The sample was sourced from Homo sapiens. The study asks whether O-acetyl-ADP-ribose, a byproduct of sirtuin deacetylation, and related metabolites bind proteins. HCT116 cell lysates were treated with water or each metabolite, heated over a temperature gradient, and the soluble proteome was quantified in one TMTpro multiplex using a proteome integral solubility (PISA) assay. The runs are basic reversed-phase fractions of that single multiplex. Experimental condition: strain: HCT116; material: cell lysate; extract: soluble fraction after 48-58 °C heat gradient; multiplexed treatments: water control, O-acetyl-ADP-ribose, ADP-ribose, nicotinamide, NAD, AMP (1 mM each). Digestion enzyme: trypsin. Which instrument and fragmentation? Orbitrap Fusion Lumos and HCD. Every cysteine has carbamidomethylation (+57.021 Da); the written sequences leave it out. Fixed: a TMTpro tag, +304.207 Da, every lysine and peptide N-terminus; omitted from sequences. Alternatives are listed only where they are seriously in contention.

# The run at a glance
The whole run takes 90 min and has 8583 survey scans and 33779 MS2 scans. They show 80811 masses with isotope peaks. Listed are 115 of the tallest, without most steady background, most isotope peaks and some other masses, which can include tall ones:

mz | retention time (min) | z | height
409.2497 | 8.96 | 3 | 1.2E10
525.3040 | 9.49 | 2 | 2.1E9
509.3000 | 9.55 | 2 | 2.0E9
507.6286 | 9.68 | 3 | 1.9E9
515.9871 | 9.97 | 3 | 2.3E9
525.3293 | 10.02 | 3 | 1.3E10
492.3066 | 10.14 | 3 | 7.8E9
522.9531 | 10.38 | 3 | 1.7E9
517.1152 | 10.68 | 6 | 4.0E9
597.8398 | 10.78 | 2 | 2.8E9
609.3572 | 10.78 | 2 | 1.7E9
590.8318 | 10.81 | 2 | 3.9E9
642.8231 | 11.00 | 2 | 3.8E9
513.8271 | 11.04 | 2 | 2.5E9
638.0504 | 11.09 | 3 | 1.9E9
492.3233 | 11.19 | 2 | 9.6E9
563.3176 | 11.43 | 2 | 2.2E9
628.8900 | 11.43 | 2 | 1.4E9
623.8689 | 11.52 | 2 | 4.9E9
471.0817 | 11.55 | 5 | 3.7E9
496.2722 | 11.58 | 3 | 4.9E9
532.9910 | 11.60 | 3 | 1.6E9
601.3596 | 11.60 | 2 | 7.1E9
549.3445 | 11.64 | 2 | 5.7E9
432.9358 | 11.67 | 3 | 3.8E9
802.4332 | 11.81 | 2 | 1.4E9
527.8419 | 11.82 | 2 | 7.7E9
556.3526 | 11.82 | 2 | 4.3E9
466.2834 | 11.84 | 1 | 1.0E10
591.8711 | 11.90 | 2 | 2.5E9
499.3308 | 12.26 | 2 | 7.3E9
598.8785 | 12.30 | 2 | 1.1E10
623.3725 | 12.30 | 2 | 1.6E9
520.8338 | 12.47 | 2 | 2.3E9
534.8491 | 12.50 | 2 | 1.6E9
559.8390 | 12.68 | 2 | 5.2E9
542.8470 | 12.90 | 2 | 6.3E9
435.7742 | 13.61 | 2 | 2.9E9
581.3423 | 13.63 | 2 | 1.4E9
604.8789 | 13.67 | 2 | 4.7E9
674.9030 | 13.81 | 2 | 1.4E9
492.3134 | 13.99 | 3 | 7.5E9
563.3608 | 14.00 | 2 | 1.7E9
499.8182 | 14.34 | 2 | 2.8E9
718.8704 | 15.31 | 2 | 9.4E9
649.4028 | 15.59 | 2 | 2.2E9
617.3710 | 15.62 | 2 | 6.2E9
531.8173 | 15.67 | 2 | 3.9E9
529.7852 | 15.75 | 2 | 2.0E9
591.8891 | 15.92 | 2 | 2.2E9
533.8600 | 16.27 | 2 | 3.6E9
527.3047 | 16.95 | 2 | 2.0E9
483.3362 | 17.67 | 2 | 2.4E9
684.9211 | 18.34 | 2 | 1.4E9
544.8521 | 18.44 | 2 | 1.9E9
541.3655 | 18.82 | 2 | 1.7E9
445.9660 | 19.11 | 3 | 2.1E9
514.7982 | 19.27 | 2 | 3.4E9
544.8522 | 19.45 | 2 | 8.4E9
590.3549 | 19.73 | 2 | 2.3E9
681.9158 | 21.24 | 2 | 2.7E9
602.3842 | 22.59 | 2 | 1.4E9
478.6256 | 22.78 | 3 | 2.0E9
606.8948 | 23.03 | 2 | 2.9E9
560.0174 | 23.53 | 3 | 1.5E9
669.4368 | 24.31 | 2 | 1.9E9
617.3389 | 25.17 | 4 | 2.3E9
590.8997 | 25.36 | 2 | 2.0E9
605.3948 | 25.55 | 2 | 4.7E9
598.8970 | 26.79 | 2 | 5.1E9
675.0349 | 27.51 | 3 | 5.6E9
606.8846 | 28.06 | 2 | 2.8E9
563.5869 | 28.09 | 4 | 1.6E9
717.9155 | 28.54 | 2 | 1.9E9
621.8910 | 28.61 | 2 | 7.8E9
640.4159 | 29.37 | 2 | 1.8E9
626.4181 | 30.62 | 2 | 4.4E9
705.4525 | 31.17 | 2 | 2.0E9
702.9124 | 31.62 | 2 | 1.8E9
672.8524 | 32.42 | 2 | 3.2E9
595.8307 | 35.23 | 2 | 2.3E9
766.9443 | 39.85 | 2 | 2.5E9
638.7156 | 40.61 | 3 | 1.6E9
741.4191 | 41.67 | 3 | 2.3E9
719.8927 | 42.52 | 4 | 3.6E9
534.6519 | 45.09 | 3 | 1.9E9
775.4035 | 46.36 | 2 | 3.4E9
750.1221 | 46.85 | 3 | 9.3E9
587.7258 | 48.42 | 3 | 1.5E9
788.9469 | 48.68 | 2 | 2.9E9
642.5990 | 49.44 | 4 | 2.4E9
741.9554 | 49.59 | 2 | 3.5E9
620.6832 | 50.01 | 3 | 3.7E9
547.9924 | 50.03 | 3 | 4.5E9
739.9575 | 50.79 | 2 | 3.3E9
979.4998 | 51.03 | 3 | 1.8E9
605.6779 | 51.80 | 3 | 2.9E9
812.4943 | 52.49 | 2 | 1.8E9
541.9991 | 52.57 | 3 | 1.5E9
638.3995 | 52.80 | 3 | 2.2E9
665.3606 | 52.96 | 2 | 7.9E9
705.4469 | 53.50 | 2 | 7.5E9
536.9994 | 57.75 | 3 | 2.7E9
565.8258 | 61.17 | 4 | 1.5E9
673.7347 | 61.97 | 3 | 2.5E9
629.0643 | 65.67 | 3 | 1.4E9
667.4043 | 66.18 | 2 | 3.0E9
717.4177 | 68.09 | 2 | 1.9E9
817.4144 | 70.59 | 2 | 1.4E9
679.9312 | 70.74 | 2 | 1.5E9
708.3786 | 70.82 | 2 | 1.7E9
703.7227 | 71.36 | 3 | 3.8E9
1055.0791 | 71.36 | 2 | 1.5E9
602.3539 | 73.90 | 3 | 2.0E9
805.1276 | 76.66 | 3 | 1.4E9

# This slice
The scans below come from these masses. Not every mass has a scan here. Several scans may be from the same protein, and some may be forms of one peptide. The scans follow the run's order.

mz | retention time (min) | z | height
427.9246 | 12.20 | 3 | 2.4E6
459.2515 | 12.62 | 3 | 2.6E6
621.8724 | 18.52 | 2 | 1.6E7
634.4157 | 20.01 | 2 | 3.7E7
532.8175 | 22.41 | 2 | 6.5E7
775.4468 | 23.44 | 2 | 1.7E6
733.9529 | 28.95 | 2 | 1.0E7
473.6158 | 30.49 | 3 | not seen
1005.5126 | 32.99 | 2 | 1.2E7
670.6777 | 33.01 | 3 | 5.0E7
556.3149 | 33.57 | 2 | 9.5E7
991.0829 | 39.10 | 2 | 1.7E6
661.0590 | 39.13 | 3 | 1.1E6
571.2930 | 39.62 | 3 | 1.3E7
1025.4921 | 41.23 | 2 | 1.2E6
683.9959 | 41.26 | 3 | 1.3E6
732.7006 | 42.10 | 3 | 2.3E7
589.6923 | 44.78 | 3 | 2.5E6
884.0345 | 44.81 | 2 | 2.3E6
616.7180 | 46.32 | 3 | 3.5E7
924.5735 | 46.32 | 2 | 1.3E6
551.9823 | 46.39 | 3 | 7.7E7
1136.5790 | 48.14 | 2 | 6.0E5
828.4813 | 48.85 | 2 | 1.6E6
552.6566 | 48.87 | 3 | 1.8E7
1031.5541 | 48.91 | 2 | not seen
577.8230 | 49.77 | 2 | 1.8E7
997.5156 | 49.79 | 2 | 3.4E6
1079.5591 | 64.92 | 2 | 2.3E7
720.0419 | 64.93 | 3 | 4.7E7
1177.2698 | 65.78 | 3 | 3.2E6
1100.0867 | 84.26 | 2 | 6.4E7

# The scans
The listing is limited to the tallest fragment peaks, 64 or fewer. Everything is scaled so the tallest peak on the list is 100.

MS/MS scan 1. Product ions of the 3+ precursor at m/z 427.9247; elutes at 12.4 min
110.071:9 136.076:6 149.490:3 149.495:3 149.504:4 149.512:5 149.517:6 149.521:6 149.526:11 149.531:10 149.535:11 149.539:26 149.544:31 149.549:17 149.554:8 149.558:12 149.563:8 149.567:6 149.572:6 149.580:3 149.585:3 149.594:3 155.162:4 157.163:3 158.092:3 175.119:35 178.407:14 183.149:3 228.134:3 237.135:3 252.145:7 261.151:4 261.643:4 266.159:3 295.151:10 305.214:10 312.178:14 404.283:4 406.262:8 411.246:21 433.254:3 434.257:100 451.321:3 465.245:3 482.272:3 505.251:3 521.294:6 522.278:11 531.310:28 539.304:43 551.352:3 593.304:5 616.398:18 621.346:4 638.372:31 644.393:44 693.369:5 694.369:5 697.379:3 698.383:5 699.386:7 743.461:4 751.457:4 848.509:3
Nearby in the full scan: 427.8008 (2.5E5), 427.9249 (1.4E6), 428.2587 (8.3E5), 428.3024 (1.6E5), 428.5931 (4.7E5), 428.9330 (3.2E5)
First choice: EPLVQVHR (prob. 0.99)
Source protein: Transcriptional regulator ATRX (ATRX, P46100)
Annotated peaks:
ion	m/z
imm. H	110.071
y(1)-NH3	158.092
y(1)	175.119
internal VQ	228.134
internal VH	237.135
y(4)-NH3 2+	261.643
y(2)-NH3	295.151
cleaved tag	305.214
y(2)	312.178
a(1)	406.262
y(3)	411.246
b(1)	434.257
y(4)-H2O	521.294
y(4)-NH3	522.278
b(2)	531.310
y(4)	539.304
a(3)	616.398
y(5)-NH3	621.346
y(5)	638.372
b(3)	644.393
b(4)	743.461
y(6)	751.457
y(7)	848.509

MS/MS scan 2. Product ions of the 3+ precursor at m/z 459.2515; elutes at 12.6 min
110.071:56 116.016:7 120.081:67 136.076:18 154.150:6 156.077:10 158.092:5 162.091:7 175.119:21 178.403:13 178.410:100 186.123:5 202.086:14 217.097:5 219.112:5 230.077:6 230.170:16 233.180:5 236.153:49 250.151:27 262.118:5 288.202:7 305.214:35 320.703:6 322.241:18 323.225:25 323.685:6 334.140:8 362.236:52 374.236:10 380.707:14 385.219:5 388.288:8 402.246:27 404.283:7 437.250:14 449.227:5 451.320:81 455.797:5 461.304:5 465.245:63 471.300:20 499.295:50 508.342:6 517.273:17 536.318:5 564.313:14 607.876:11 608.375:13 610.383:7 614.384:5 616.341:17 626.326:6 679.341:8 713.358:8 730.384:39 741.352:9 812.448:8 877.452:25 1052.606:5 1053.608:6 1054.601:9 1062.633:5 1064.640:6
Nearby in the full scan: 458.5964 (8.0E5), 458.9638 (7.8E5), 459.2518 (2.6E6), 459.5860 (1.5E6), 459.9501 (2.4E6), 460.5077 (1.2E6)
First choice: GHFNVDNIR (prob. 0.99)
Source protein: T-complex protein 1 subunit theta (CCT8, P50990)
Annotated peaks:
ion	m/z
imm. H	110.071
imm. F	120.081
y(1)-NH3	158.092
y(1)	175.119
internal DN	230.077
b(2) 2+	250.151
internal FN	262.118
y(2)	288.202
cleaved tag	305.214
b(3) 2+	323.685
b(1)	362.236
b(4) 2+	380.707
y(3)-NH3	385.219
y(3)	402.246
a(2)	471.300
b(2)	499.295
y(4)	517.273
y(5)	616.341
y(6)-NH3	713.358
y(6)	730.384
y(7)	877.452

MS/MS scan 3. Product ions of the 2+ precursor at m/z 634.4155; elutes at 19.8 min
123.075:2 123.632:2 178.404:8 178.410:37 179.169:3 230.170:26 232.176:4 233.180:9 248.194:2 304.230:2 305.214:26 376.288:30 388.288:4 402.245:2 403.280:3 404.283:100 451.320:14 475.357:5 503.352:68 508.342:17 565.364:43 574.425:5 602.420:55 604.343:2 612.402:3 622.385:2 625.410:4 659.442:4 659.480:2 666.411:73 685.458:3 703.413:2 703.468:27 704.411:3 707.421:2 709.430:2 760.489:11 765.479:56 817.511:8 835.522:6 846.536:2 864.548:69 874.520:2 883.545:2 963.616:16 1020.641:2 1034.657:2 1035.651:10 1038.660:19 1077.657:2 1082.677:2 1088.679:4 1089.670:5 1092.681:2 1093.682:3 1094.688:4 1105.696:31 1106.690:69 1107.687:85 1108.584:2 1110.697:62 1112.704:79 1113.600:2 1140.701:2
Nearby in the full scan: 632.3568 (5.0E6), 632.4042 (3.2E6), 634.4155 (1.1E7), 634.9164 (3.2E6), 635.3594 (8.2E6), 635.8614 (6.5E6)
First choice: VVVTGGK (prob. 0.99)
Source protein: T-complex protein 1 subunit theta (CCT8, P50990) (or a close relative)
Annotated peaks:
ion	m/z
cleaved tag	305.214
a(1)	376.288
b(1)	404.283
y(1)	451.320
a(2)	475.357
b(2)	503.352
y(2)	508.342
y(3)	565.364
a(3)	574.425
b(3)	602.420
prec-H2O 2+	625.410
y(4)	666.411
b(4)-H2O	685.458
b(4)	703.468
b(5)	760.489
y(5)	765.479
b(6)	817.511
y(6)-H2O	846.536
y(6)	864.548

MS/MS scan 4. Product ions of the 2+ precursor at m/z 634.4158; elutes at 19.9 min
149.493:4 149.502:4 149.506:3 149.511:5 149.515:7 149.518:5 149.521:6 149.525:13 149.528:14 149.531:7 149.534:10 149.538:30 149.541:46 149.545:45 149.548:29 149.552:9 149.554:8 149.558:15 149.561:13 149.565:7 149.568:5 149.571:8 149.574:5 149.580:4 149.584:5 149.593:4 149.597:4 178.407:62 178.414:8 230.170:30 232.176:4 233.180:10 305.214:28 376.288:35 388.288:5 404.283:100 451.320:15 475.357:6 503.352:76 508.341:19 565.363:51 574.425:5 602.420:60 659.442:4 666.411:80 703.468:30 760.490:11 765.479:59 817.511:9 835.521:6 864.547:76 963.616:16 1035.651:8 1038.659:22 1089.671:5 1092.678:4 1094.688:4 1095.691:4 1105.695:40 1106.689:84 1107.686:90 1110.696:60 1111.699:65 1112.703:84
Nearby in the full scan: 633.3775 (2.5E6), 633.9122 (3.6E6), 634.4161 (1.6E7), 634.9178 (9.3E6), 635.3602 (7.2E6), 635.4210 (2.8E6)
The same precursor as scan 3 and at about the same time. The peaks in common include that scan's b(5), b(6), y(1), y(2), y(3), y(4), y(5) and y(6).
First choice: VVVTGGK (prob. 0.99)
Source protein: T-complex protein 1 subunit theta (CCT8, P50990) (or a close relative)
Annotated peaks:
ion	m/z
cleaved tag	305.214
a(1)	376.288
b(1)	404.283
y(1)	451.320
a(2)	475.357
b(2)	503.352
y(2)	508.341
y(3)	565.363
a(3)	574.425
b(3)	602.420
y(4)	666.411
b(4)	703.468
b(5)	760.490
y(5)	765.479
b(6)	817.511
y(6)	864.547

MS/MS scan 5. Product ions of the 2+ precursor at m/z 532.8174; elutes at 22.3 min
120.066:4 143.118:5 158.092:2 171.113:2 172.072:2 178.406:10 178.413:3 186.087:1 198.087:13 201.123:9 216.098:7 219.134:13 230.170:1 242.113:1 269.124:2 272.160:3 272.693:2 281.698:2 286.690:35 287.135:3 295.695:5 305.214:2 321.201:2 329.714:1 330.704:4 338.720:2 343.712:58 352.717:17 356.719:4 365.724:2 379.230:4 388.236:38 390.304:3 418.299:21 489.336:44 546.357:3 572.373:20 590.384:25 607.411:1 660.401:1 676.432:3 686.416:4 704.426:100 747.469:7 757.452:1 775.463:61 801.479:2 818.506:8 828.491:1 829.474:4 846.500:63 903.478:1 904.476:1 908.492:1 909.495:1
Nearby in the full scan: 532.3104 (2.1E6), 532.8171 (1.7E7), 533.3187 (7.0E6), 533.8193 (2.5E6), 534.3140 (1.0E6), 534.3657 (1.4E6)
First choice: LATNAAVT (prob. 0.99)
Source protein: T-complex protein 1 subunit theta (CCT8, P50990)
Annotated peaks:
ion	m/z
y(1)	120.066
internal AV-CO	143.118
internal NA-CO	158.092
internal AV	171.113
internal NA	186.087
internal TN-H2O	198.087
y(2)-H2O	201.123
internal TN	216.098
y(2)	219.134
internal ATN-H2O	269.124
y(3)-H2O	272.160
internal ATN	287.135
cleaved tag	305.214
a(1)	390.304
b(1)	418.299
b(2)	489.336
b(3)-H2O	572.373
b(3)	590.384
a(4)	676.432
b(4)-H2O	686.416
b(4)	704.426
a(5)	747.469
b(5)-H2O	757.452
b(5)	775.463
a(6)	818.506
b(6)-H2O	828.491
b(6)-NH3	829.474
b(6)	846.500

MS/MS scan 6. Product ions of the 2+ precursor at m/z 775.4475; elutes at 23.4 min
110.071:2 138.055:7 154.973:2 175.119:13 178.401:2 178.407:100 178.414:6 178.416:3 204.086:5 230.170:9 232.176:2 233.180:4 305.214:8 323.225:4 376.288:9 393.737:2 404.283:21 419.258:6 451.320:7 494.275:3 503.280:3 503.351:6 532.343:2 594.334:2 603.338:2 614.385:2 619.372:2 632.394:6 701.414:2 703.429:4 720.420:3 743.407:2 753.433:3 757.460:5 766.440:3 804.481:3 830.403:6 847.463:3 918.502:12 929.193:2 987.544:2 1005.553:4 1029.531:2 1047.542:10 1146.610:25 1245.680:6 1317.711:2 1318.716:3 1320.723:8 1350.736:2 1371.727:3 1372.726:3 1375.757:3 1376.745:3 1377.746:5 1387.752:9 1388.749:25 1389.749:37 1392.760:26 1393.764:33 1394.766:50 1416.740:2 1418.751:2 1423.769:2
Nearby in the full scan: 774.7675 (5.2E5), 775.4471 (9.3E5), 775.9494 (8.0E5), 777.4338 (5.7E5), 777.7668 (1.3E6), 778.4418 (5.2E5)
First choice: VVEATNSVTAVR (prob. 0.99)
Source protein: Transcriptional regulator ATRX (ATRX, P46100)
Annotated peaks:
ion	m/z
y(1)	175.119
cleaved tag	305.214
a(1)	376.288
b(1)	404.283
b(2)	503.351
b(3)-H2O	614.385
b(3)	632.394
b(4)	703.429
prec-H2O 2+	766.440
b(5)	804.481
y(8)	847.463
y(9)	918.502
b(7)-H2O	987.544
b(7)	1005.553
y(10)-H2O	1029.531
y(10)	1047.542
y(11)	1146.610

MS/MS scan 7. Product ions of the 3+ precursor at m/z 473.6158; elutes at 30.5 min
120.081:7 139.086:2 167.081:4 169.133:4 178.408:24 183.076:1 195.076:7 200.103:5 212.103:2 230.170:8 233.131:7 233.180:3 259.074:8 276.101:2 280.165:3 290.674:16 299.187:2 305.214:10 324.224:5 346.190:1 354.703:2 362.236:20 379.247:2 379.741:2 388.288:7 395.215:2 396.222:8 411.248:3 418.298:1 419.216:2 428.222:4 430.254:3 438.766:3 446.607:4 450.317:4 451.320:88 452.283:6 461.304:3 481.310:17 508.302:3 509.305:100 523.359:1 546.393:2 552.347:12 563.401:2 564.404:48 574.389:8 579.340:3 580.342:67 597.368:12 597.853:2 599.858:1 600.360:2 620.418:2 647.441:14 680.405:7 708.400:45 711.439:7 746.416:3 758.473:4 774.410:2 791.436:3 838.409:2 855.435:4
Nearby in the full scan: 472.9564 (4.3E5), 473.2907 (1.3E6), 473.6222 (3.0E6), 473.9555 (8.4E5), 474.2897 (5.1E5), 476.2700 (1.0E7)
First choice: GFAQM[Oxidation]LK (prob. 0.99)
Source protein: T-complex protein 1 subunit theta (CCT8, P50990)
Annotated peaks:
ion	m/z
imm. F	120.081
internal AQ	200.103
internal QM[Oxidation]	276.101
cleaved tag	305.214
b(1)	362.236
y(1)	451.320
prec-CH4SO 3+	452.283
a(2)	481.310
b(2)	509.305
y(2)-H2O	546.393
a(3)	552.347
y(2)	564.404
b(3)	580.342
y(3)-CH4SO	647.441
a(4)	680.405
b(4)	708.400
y(3)	711.439
b(5)-CH4SO	791.436
b(5)-NH3	838.409
b(5)	855.435

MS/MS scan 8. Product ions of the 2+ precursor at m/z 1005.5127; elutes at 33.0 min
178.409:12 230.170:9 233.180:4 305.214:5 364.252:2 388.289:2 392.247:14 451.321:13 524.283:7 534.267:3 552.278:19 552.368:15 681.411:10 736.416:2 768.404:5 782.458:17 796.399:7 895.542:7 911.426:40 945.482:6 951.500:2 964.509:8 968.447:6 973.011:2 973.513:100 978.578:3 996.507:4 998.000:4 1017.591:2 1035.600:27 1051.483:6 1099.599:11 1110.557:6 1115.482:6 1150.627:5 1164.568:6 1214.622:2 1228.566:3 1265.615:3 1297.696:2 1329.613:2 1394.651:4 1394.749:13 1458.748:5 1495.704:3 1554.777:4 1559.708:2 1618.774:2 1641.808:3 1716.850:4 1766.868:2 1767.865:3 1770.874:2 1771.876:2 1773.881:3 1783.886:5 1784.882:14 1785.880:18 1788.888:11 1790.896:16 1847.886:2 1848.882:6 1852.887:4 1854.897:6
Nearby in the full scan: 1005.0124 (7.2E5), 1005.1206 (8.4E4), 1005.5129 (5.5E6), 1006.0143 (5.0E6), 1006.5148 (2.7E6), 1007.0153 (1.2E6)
First choice: SCPFDGM[Oxidation]ITETK (prob. 0.99)
Source protein: T-complex protein 1 subunit theta (CCT8, P50990)
Annotated peaks:
ion	m/z
cleaved tag	305.214
a(1)	364.252
b(1)	392.247
y(1)	451.321
a(2)	524.283
b(2)-H2O	534.267
b(2)	552.278
y(2)	552.368
y(3)	681.411
a(4)	768.404
y(4)	782.458
b(4)	796.399
y(5)	895.542
b(5)	911.426
b(6)	968.447
prec-CH4SO 2+	973.513
y(6)-CH4SO	978.578
prec-H2O 2+	996.507
y(7)-CH4SO	1035.600
b(7)-CH4SO	1051.483
y(7)	1099.599
b(7)	1115.482
y(8)-CH4SO	1150.627
b(8)-CH4SO	1164.568
y(8)	1214.622
b(8)	1228.566
b(9)-CH4SO	1265.615
y(9)-CH4SO	1297.696
b(9)	1329.613
b(10)-CH4SO	1394.651
y(10)-CH4SO	1394.749
y(10)	1458.748
b(11)-CH4SO	1495.704
y(11)-CH4SO	1554.777
b(11)	1559.708
y(11)	1618.774

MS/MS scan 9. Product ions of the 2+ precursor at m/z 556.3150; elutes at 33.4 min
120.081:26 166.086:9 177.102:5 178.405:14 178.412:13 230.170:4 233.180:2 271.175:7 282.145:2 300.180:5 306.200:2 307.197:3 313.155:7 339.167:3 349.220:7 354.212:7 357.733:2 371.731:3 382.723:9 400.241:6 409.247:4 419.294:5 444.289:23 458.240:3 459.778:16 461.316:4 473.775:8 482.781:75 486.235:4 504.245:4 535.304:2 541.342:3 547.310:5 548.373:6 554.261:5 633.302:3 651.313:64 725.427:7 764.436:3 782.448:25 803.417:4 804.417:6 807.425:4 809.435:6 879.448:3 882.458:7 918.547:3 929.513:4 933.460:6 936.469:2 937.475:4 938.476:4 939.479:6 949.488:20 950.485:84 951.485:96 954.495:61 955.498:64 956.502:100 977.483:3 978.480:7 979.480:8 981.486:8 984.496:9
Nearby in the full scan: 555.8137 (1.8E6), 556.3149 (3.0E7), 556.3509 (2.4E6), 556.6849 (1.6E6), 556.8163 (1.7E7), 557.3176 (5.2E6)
First choice: RPPSGFF (prob. 0.95)
Source protein: High mobility group protein B3 (HMGB3, O15347)
Annotated peaks:
ion	m/z
imm. F	120.081
y(1)	166.086
y(2)	313.155
b(4) 2+	371.731
b(5) 2+	400.241
b(1)	461.316
b(6) 2+	473.775
b(2)-NH3	541.342
prec-H2O 2+	547.310
y(5)	554.261
y(6)-H2O	633.302
y(6)	651.313
b(4)-NH3	725.427
b(5)-NH3	782.448
b(6)-NH3	929.513

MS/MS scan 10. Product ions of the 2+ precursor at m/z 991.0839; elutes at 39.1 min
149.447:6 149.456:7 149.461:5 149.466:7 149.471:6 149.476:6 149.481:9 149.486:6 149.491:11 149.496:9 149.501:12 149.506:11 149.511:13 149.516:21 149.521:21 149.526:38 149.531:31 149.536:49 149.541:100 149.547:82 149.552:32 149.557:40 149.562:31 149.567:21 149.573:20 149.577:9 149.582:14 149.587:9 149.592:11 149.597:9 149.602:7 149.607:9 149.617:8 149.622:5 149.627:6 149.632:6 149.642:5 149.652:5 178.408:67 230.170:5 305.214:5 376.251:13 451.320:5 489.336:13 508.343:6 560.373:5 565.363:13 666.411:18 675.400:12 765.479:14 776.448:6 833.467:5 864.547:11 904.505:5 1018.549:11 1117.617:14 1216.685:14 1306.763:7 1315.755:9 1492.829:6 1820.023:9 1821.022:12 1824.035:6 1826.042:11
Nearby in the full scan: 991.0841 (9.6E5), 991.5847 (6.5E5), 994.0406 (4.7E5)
Against scan 4, this peptide measures about 713.34 Da heavier. Recurring here: scan 4's y(1), y(2), y(3), y(4), y(5) and y(6). Moved by the same mass: that scan's b(1) to 1117.617 (b(9) here), b(2) to 1216.685 (b(10) here), b(3) to 1315.755 (b(11) here).
First choice: AIADTGANVVVTGGK (prob. 0.99)
Source protein: T-complex protein 1 subunit theta (CCT8, P50990)
Annotated peaks:
ion	m/z
cleaved tag	305.214
b(1)	376.251
y(1)	451.320
b(2)	489.336
y(2)	508.343
b(3)	560.373
y(3)	565.363
y(4)	666.411
b(4)	675.400
y(5)	765.479
b(5)	776.448
b(6)	833.467
y(6)	864.547
b(7)	904.505
b(8)	1018.549
b(9)	1117.617
b(10)	1216.685
y(11)	1306.763
b(11)	1315.755
y(13)	1492.829

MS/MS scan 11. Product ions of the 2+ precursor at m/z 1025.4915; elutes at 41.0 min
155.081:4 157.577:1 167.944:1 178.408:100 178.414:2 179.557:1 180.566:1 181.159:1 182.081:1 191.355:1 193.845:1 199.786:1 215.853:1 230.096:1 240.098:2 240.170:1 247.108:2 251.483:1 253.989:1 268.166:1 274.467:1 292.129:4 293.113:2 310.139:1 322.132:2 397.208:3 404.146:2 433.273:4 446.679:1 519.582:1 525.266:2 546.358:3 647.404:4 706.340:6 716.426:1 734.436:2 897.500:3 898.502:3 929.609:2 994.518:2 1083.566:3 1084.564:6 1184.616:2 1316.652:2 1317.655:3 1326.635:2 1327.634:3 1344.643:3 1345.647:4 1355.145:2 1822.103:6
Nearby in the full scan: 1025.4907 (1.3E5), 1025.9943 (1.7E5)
First choice: QITSYGETCPGLEQY (prob. 0.99)
Source protein: T-complex protein 1 subunit theta (CCT8, P50990)
Annotated peaks:
ion	m/z
y(1)	182.081
y(2)-H2O	292.129
y(2)-NH3	293.113
y(2)	310.139
b(1)	433.273
b(2)	546.358
b(3)	647.404
y(6)	706.340
b(4)-H2O	716.426
b(4)	734.436
b(5)	897.500
b(7)	1083.566
b(8)	1184.616
a(9)	1316.652
b(9)-H2O	1326.635
b(9)	1344.643
b(9) M+1	1345.647

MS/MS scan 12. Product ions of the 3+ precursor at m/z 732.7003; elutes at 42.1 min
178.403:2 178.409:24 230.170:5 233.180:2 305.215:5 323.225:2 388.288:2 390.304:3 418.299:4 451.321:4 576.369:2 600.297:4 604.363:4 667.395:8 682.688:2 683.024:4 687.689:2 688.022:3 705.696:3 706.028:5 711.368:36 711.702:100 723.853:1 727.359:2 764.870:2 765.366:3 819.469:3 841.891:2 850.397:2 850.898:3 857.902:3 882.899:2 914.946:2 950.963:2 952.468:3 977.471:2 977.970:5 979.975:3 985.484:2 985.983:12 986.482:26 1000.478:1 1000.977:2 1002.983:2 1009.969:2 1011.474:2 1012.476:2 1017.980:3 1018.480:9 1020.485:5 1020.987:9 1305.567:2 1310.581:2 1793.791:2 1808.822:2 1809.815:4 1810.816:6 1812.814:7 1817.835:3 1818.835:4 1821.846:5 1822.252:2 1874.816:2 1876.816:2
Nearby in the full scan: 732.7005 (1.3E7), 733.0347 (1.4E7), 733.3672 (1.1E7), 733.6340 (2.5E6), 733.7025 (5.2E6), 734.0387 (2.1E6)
First choice: no reliable match

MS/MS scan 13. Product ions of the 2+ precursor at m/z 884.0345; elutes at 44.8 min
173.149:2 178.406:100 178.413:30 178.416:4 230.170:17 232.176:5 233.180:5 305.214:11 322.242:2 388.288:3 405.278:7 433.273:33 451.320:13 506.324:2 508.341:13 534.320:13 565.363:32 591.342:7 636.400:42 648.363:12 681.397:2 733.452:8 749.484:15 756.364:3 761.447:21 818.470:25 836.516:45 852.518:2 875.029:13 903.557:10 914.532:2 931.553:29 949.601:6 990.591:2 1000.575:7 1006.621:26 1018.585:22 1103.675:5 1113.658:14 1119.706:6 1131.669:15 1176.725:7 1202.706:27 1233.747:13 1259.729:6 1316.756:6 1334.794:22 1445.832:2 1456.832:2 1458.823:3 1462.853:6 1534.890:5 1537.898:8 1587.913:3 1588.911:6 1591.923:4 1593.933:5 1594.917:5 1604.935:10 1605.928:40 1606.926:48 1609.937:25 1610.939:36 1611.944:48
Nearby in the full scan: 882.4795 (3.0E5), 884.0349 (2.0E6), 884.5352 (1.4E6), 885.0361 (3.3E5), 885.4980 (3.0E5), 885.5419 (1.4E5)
First choice: QTGGLGISIAGGK (prob. 0.99)
Source protein: Protein scribble homolog (SCRIB, Q14160)
Annotated peaks:
ion	m/z
cleaved tag	305.214
a(1)	405.278
b(1)	433.273
y(1)	451.320
a(2)	506.324
y(2)	508.341
b(2)	534.320
y(3)	565.363
b(3)	591.342
y(4)	636.400
b(4)	648.363
a(5)	733.452
y(5)	749.484
b(5)	761.447
b(6)	818.470
y(6)	836.516
prec-H2O 2+	875.029
a(7)	903.557
b(7)-NH3	914.532
b(7)	931.553
y(7)	949.601
a(8)	990.591
b(8)-H2O	1000.575
y(8)	1006.621
b(8)	1018.585
a(9)	1103.675
b(9)-H2O	1113.658
y(9)	1119.706
b(9)	1131.669
y(10)	1176.725
b(10)	1202.706
y(11)	1233.747
b(11)	1259.729
b(12)	1316.756
y(12)	1334.794

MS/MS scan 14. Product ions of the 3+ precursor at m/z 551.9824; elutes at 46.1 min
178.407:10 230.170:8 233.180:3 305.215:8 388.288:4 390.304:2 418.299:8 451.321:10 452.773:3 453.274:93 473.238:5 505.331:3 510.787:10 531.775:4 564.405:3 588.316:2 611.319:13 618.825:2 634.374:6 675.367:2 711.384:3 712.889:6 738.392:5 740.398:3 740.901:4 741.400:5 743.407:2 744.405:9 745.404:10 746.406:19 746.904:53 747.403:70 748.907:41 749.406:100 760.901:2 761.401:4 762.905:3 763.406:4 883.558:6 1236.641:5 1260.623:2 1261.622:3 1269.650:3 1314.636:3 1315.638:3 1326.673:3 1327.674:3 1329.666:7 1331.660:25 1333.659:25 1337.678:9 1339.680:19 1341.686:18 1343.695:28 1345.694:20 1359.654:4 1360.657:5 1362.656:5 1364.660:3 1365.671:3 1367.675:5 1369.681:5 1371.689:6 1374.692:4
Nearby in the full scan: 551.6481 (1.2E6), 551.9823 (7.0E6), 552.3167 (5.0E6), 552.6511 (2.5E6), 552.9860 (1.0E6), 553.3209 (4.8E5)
First choice: LSEEQGSAPK (prob. 0.30); or anything else (prob. 0.70)
Source protein: Protein FAM13C (FAM13C, Q8NE31), if the peptide is right
Annotated peaks:
ion	m/z
cleaved tag	305.215
a(1)	390.304
b(1)	418.299
y(1)	451.321
b(2)	505.331
y(7) 2+	510.787
y(9) 2+	618.825
b(3)	634.374
b(4)-H2O	745.404
y(9)	1236.641

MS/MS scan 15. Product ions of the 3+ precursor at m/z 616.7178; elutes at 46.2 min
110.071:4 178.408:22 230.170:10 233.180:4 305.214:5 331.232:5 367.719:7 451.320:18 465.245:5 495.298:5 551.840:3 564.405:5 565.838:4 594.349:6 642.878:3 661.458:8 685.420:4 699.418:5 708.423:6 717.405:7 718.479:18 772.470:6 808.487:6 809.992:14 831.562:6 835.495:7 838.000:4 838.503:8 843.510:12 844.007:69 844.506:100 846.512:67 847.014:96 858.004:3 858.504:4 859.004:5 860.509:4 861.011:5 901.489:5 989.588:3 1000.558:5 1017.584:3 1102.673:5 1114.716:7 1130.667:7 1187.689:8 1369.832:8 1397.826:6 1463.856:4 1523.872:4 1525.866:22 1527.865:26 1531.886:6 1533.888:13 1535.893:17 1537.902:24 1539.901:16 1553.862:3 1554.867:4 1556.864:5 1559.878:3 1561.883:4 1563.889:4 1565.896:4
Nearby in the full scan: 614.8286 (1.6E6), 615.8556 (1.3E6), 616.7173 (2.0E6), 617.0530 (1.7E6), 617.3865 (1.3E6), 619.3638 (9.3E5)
First choice: CIRPSVLGPLK (prob. 0.99)
Source protein: PABIR family member 2 (PABIR2, Q7Z309) (or a close relative)
Annotated peaks:
ion	m/z
cleaved tag	305.214
y(3) 2+	331.232
b(3) 2+	367.719
y(1)	451.320
b(1)	465.245
y(2)	564.405
b(7) 2+	565.838
b(8) 2+	594.349
b(9) 2+	642.878
y(3)	661.458
b(10) 2+	699.418
b(3)-NH3	717.405
y(4)	718.479
y(5)	831.562
b(5)-NH3	901.489
a(6)	989.588
b(6)-NH3	1000.558
b(6)	1017.584
a(7)	1102.673
y(8)	1114.716
b(7)	1130.667
b(8)	1187.689
a(10)	1369.832
b(10)	1397.826

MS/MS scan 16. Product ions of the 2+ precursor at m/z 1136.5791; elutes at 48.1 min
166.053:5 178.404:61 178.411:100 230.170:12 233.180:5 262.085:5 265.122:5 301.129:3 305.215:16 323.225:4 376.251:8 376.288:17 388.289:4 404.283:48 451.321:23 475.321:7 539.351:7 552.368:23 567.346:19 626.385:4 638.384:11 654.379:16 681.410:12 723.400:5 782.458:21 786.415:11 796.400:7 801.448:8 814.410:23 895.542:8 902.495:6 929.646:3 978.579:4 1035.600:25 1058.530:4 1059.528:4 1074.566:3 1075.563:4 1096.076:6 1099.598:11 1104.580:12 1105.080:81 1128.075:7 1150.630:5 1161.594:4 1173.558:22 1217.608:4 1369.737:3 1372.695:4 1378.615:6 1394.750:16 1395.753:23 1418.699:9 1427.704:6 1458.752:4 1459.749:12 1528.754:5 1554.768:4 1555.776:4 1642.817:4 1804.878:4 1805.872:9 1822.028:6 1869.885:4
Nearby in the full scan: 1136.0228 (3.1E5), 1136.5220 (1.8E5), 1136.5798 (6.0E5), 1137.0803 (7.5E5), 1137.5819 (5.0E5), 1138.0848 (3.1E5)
Against scan 8, this peptide measures about 262.13 Da heavier. Recurring here: scan 8's y(1), y(2), y(3), y(4), y(5), y(7) and y(10). Shifted by that mass: that scan's b(1) to 654.379 (b(3) here), b(2) to 814.410 (b(4) here), b(4) to 1058.530 (b(6) here), b(5) to 1173.558 (b(7) here).
First choice: VYSCPFDGM[Oxidation]ITETK (prob. 0.99)
Source protein: T-complex protein 1 subunit theta (CCT8, P50990)
Annotated peaks:
ion	m/z
cleaved tag	305.215
a(1)	376.288
b(1)	404.283
y(1)	451.321
a(2)	539.351
y(2)	552.368
b(2)	567.346
a(3)	626.385
b(3)	654.379
y(3)	681.410
y(4)	782.458
a(4)	786.415
b(4)-H2O	796.400
b(4)	814.410
y(5)	895.542
y(6)-CH4SO	978.579
y(7)-CH4SO	1035.600
b(6)	1058.530
b(6) M+1	1059.528
y(7)	1099.598
prec-CH4SO 2+	1104.580
prec-NH3 2+	1128.075
y(8)-CH4SO	1150.630
b(7)	1173.558
y(10)-CH4SO	1394.750
y(10)-CH4SO M+1	1395.753
y(10)	1458.752
y(13)-CH4SO	1804.878
y(13)-CH4SO M+1	1805.872

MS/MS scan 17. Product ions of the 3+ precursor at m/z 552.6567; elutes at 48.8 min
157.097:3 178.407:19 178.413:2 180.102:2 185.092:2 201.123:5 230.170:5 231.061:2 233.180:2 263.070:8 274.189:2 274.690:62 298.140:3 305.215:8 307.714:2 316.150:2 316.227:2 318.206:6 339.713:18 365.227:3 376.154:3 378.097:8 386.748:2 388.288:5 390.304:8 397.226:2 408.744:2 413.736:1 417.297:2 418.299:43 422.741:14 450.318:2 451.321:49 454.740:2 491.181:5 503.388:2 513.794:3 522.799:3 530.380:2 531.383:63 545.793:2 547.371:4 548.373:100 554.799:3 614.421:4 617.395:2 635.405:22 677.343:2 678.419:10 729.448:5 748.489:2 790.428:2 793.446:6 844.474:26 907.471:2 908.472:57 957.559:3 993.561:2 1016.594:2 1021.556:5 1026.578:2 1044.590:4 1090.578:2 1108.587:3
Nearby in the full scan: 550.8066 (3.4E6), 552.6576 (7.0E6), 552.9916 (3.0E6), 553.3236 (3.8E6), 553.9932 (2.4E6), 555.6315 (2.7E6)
First choice: ILM[Oxidation]DDLSPK (prob. 0.99)
Source protein: PABIR family member 2 (PABIR2, Q7Z309)
Annotated peaks:
ion	m/z
internal SP-CO	157.097
internal SP	185.092
internal LS	201.123
internal DD	231.061
internal M[Oxidation]D	263.070
y(2) 2+	274.690
internal DLS-H2O	298.140
cleaved tag	305.215
internal DLS	316.150
y(3) 2+	318.206
internal LM[Oxidation]D	376.154
internal M[Oxidation]DD	378.097
a(1)	390.304
b(1)	418.299
y(1)	451.321
internal LM[Oxidation]DD	491.181
a(2)	503.388
b(2)	531.383
y(2)	548.373
b(3)-CH4SO	614.421
y(3)-H2O	617.395
y(3)	635.405
b(3)	678.419
b(4)-CH4SO	729.448
y(4)	748.489
b(4)	793.446
b(5)-CH4SO	844.474
b(5)	908.472
b(6)-CH4SO	957.559
a(6)	993.561
b(6)	1021.556
b(7)-CH4SO	1044.590
b(7)-H2O	1090.578
b(7)	1108.587

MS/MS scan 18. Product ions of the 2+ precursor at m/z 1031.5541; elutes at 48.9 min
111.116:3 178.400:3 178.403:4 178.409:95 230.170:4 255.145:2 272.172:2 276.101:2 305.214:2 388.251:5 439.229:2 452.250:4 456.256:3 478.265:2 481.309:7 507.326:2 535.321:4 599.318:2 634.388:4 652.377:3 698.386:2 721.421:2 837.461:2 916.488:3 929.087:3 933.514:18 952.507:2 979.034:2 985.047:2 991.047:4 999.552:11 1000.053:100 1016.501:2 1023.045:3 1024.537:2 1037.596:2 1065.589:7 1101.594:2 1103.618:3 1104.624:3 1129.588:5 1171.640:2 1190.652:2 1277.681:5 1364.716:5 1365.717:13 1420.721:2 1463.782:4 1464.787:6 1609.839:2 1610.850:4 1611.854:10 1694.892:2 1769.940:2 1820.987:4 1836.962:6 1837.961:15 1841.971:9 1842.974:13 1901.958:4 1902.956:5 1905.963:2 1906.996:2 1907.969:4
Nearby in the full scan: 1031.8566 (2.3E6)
First choice: M[Oxidation]FVSSSGLPPSPVPSPR (prob. 0.99)
Source protein: PABIR family member 2 (PABIR2, Q7Z309)
Annotated peaks:
ion	m/z
y(2)-NH3	255.145
y(2)	272.172
cleaved tag	305.214
y(4)-NH3	439.229
b(1)	452.250
y(4)	456.256
b(2)-CH4SO	535.321
b(2)	599.318
b(3)-CH4SO	634.388
y(6)	652.377
b(3)	698.386
b(4)-CH4SO	721.421
y(9)-NH3	916.488
y(9)	933.514
b(7)-CH4SO	952.507
prec-CH4SO 2+	999.552
b(7)	1016.501
prec-NH3 2+	1023.045
b(8)-CH4SO	1065.589
a(8)	1101.594
y(11)	1103.618
y(11) M+1	1104.624
b(8)	1129.588
y(12)	1190.652
y(13)	1277.681
y(14)	1364.716
y(15)	1463.782
y(15) M+1	1464.787
y(16)	1610.850

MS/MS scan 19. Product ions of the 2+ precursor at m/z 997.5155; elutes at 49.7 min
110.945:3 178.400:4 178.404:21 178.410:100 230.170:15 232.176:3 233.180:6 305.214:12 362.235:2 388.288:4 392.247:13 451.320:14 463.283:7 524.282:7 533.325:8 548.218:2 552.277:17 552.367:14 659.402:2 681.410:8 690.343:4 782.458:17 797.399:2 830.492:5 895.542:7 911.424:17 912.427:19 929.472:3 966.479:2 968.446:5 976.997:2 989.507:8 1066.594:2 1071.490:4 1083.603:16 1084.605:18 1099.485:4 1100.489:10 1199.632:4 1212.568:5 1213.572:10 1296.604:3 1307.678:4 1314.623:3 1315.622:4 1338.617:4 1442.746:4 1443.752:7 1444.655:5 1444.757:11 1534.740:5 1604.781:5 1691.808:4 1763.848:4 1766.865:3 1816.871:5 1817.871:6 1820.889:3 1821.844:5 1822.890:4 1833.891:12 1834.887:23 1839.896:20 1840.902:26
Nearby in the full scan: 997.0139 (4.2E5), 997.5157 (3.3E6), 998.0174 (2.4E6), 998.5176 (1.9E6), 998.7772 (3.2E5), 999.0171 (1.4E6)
Relative to scan 8, this peptide measures about 15.99 Da lighter. The peaks in common include that scan's b(2), b(5), b(6), y(1), y(2), y(3), y(4) and y(5). Shifted by that mass: scan 8's b(7) to 1099.485, b(8) to 1212.568, y(7) to 1083.603, y(10) to 1442.746.
First choice: SCPFDGMITETK (prob. 0.99)
Source protein: T-complex protein 1 subunit theta (CCT8, P50990)
Annotated peaks:
ion	m/z
cleaved tag	305.214
b(1)	392.247
y(1)	451.320
a(2)	524.282
internal PFDGM	548.218
b(2)	552.277
y(2)	552.367
y(3)	681.410
y(4)	782.458
y(5)	895.542
b(5)	911.424
b(5) M+1	912.427
b(6)	968.446
a(7)	1071.490
y(7)	1083.603
y(7) M+1	1084.605
b(7)	1099.485
b(8)	1212.568
y(10)	1442.746
y(10) M+1	1443.752
y(10) M+2	1444.757

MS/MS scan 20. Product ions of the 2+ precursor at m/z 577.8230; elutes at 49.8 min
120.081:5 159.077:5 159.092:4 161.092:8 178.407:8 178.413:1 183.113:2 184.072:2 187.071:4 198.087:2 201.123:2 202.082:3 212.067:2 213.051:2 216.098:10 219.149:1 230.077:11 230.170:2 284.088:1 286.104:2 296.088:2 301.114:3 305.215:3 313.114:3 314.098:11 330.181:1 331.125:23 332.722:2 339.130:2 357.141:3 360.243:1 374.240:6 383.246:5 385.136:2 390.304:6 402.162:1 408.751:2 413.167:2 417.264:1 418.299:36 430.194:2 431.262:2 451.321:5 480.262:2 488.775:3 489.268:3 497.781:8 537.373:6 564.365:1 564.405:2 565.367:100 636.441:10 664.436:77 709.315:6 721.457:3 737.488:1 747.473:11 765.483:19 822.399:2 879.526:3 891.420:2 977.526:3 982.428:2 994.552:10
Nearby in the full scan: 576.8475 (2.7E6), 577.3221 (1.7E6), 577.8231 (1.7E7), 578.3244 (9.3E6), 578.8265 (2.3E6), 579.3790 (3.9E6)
First choice: LFVTNDAA (prob. 0.98)
Source protein: T-complex protein 1 subunit theta (CCT8, P50990)
Annotated peaks:
ion	m/z
imm. F	120.081
internal DA-CO	159.077
y(2)	161.092
internal VT-H2O	183.113
internal DA	187.071
internal TN-H2O	198.087
internal VT	201.123
internal ND-CO	202.082
internal TN	216.098
internal ND	230.077
internal NDA	301.114
cleaved tag	305.215
internal TND-H2O	313.114
internal TND	331.125
a(1)	390.304
internal TNDA	402.162
b(1)	418.299
internal VTND	430.194
a(2)	537.373
b(2)	565.367
a(3)	636.441
b(3)	664.436
a(4)	737.488
b(4)-H2O	747.473
b(4)	765.483
b(5)	879.526
b(6)-NH3	977.526
b(6)	994.552

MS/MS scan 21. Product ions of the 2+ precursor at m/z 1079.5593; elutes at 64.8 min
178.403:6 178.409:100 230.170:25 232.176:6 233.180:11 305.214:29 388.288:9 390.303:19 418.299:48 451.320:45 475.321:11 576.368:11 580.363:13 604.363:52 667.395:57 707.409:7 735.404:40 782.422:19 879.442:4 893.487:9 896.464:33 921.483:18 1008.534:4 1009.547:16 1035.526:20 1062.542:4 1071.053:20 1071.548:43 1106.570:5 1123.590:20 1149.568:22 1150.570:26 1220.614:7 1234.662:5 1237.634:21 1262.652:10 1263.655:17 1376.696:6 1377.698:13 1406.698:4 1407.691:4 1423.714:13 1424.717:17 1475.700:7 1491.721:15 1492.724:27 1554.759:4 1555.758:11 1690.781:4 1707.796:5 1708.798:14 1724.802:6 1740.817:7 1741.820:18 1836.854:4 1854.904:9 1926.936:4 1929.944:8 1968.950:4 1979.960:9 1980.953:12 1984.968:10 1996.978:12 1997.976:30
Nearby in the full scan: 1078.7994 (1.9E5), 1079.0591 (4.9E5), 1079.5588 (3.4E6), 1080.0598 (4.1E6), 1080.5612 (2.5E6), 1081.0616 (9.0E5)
First choice: LGEMWNNLNDSEK (prob. 0.99)
Source protein: High mobility group protein B3 (HMGB3, O15347)
Annotated peaks:
ion	m/z
cleaved tag	305.214
a(1)	390.303
b(1)	418.299
y(1)	451.320
b(2)	475.321
a(3)	576.368
y(2)	580.363
b(3)	604.363
y(3)	667.395
a(4)	707.409
b(4)	735.404
y(4)	782.422
y(5)-NH3	879.442
a(5)	893.487
y(5)	896.464
b(5)	921.483
y(6)	1009.547
b(6)	1035.526
prec-NH3 2+	1071.053
prec-NH3 2+ M+1	1071.548
y(7)-NH3	1106.570
y(7)	1123.590
b(7)	1149.568
b(7) M+1	1150.570
y(8)-NH3	1220.614
a(8)	1234.662
y(8)	1237.634
b(8)	1262.652
b(9)	1376.696
y(9)-NH3	1406.698
y(9)-NH3 M+1	1407.691
y(9)	1423.714
y(9) M+1	1424.717
b(10)	1491.721
y(10)	1554.759
b(12)-NH3	1690.781
b(12)	1707.796
y(12)	1740.817

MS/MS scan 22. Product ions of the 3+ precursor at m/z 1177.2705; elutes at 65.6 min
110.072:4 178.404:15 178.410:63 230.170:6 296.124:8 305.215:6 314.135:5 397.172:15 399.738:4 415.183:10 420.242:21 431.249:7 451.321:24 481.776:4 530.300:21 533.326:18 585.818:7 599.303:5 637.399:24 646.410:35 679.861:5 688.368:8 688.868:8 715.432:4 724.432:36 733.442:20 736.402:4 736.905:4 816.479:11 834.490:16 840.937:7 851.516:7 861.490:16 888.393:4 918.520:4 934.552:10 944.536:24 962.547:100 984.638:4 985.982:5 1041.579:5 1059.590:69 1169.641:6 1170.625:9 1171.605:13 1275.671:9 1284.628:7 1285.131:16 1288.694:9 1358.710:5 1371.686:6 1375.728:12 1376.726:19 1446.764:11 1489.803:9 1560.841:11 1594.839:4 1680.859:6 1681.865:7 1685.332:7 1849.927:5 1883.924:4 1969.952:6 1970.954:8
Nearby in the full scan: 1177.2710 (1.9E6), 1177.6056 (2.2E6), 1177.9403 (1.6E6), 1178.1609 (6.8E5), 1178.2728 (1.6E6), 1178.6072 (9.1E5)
First choice: DLLSTQPSETLASSDSFASTQPTHSWK (prob. 0.99)
Source protein: Survival of motor neuron-related-splicing factor 30 (SMNDC1, O75940)
Annotated peaks:
ion	m/z
imm. H	110.072
internal PSE-H2O	296.124
cleaved tag	305.215
internal PSE	314.135
internal PSET	415.183
b(1)	420.242
y(4) 2+	431.249
y(1)	451.321
y(5) 2+	481.776
y(6) 2+	530.300
b(2)	533.326
y(7)-NH3 2+	585.818
internal PSETLA	599.303
y(2)	637.399
b(3)	646.410
y(9)-NH3 2+	679.861
y(9) 2+	688.368
y(9) 2+ M+1	688.868
b(4)-H2O	715.432
y(3)	724.432
b(4)	733.442
b(5)-H2O	816.479
b(5)	834.490
y(12) 2+	840.937
y(4)	861.490
a(6)	934.552
b(6)-H2O	944.536
b(6)	962.547
b(7)-H2O	1041.579
b(7)	1059.590
y(7)-H2O	1169.641
y(7)-NH3	1170.625
prec-NH3 3+	1171.605
b(9)	1275.671
y(21) 2+	1284.628
y(21) 2+ M+1	1285.131
y(8)	1288.694
b(10)-H2O	1358.710
y(9)	1375.728
b(10)	1376.726
y(10)	1446.764
b(11)	1489.803
b(12)	1560.841
y(12)	1680.859
y(12) M+1	1681.865
b(15)	1849.927
y(15)	1969.952
y(15) M+1	1970.954

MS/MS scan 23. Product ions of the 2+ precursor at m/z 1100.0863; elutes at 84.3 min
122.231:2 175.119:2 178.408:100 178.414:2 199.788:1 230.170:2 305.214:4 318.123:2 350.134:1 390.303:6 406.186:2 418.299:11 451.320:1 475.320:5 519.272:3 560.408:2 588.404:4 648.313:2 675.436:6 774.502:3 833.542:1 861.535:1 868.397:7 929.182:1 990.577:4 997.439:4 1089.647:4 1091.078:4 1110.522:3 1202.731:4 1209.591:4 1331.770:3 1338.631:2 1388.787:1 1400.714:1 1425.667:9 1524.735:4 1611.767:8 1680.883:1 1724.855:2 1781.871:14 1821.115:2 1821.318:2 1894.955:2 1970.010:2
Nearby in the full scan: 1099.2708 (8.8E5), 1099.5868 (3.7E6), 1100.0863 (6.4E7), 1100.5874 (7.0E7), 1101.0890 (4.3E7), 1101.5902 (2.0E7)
First choice: IGLSVSEVIEGYEIACR (prob. 0.99)
Source protein: T-complex protein 1 subunit theta (CCT8, P50990)
Annotated peaks:
ion	m/z
y(1)	175.119
cleaved tag	305.214
y(2)-NH3	318.123
internal EGY	350.134
a(1)	390.303
y(3)	406.186
b(1)	418.299
b(2)	475.320
y(4)	519.272
a(3)	560.408
b(3)	588.404
y(5)	648.313
b(4)	675.436
b(5)	774.502
a(6)	833.542
b(6)	861.535
y(7)	868.397
b(7)	990.577
y(8)	997.439
b(8)	1089.647
prec-H2O 2+	1091.078
y(9)	1110.522
b(9)	1202.731
y(10)	1209.591
b(10)	1331.770
y(11)	1338.631
b(11)	1388.787
y(12)	1425.667
y(13)	1524.735
y(14)	1611.767
y(15)	1724.855
y(16)	1781.871

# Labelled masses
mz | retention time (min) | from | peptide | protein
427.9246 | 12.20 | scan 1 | EPLVQVHR | ATRX
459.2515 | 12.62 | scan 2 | GHFNVDNIR | CCT8
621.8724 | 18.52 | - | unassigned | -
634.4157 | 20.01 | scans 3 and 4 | VVVTGGK | CCT8 (or a close relative)
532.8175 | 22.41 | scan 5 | LATNAAVT | CCT8
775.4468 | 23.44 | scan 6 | VVEATNSVTAVR | ATRX
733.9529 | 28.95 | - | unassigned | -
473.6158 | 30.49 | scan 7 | GFAQM[Oxidation]LK | CCT8
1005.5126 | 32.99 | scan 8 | SCPFDGM[Oxidation]ITETK | CCT8
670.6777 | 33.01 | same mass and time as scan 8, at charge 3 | SCPFDGM[Oxidation]ITETK | CCT8
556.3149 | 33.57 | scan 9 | RPPSGFF | HMGB3
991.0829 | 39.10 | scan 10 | AIADTGANVVVTGGK | CCT8
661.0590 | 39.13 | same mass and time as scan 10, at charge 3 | AIADTGANVVVTGGK | CCT8
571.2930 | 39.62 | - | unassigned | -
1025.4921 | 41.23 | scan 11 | QITSYGETCPGLEQY | CCT8
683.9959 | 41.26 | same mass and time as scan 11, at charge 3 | QITSYGETCPGLEQY | CCT8
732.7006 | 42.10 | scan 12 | unassigned | -
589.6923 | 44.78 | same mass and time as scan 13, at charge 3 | QTGGLGISIAGGK | SCRIB
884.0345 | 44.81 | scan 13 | QTGGLGISIAGGK | SCRIB
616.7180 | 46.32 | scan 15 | CIRPSVLGPLK | PABIR2 (or a close relative)
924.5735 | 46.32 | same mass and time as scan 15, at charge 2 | CIRPSVLGPLK | PABIR2 (or a close relative)
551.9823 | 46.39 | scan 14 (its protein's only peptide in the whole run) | LSEEQGSAPK (only a guess) | FAM13C, if the peptide is right (rests on one peptide)
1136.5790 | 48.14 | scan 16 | VYSCPFDGM[Oxidation]ITETK | CCT8
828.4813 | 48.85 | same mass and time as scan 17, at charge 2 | ILM[Oxidation]DDLSPK | PABIR2
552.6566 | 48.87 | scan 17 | ILM[Oxidation]DDLSPK | PABIR2
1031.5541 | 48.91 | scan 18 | M[Oxidation]FVSSSGLPPSPVPSPR | PABIR2
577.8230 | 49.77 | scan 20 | LFVTNDAA | CCT8
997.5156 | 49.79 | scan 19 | SCPFDGMITETK | CCT8
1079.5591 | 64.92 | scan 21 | LGEMWNNLNDSEK | HMGB3
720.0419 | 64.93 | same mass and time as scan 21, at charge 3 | LGEMWNNLNDSEK | HMGB3
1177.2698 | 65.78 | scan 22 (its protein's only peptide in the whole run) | DLLSTQPSETLASSDSFASTQPTHSWK | SMNDC1 (rests on one peptide)
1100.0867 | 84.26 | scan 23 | IGLSVSEVIEGYEIACR | CCT8

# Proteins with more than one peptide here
- Scans 1 and 6: 2 peptides of Transcriptional regulator ATRX (ATRX, P46100). These scans cover residues 1547-1554 and 2335-2346 of its 2492 residues.
- Scans 2, 3, 4, 5, 7, 8, 10, 11, 16, 19, 20 and 23: 10 peptides of T-complex protein 1 subunit theta (CCT8, P50990). These scans cover residues 10-16, 63-70, 121-137, 195-203, 241-254, 282-296, 422-436 and 510-517 of its 548 residues. 1 of the peptides could also come from a close relative.
- Scans 9 and 21: 2 peptides of High mobility group protein B3 (HMGB3, O15347). These scans cover residues 95-101 and 127-139 of its 200 residues.
- Scans 15, 17 and 18: 3 peptides of PABIR family member 2 (PABIR2, Q7Z309). These scans cover residues 127-143, 155-165 and 239-247 of its 247 residues. 1 of the peptides could also come from a close relative.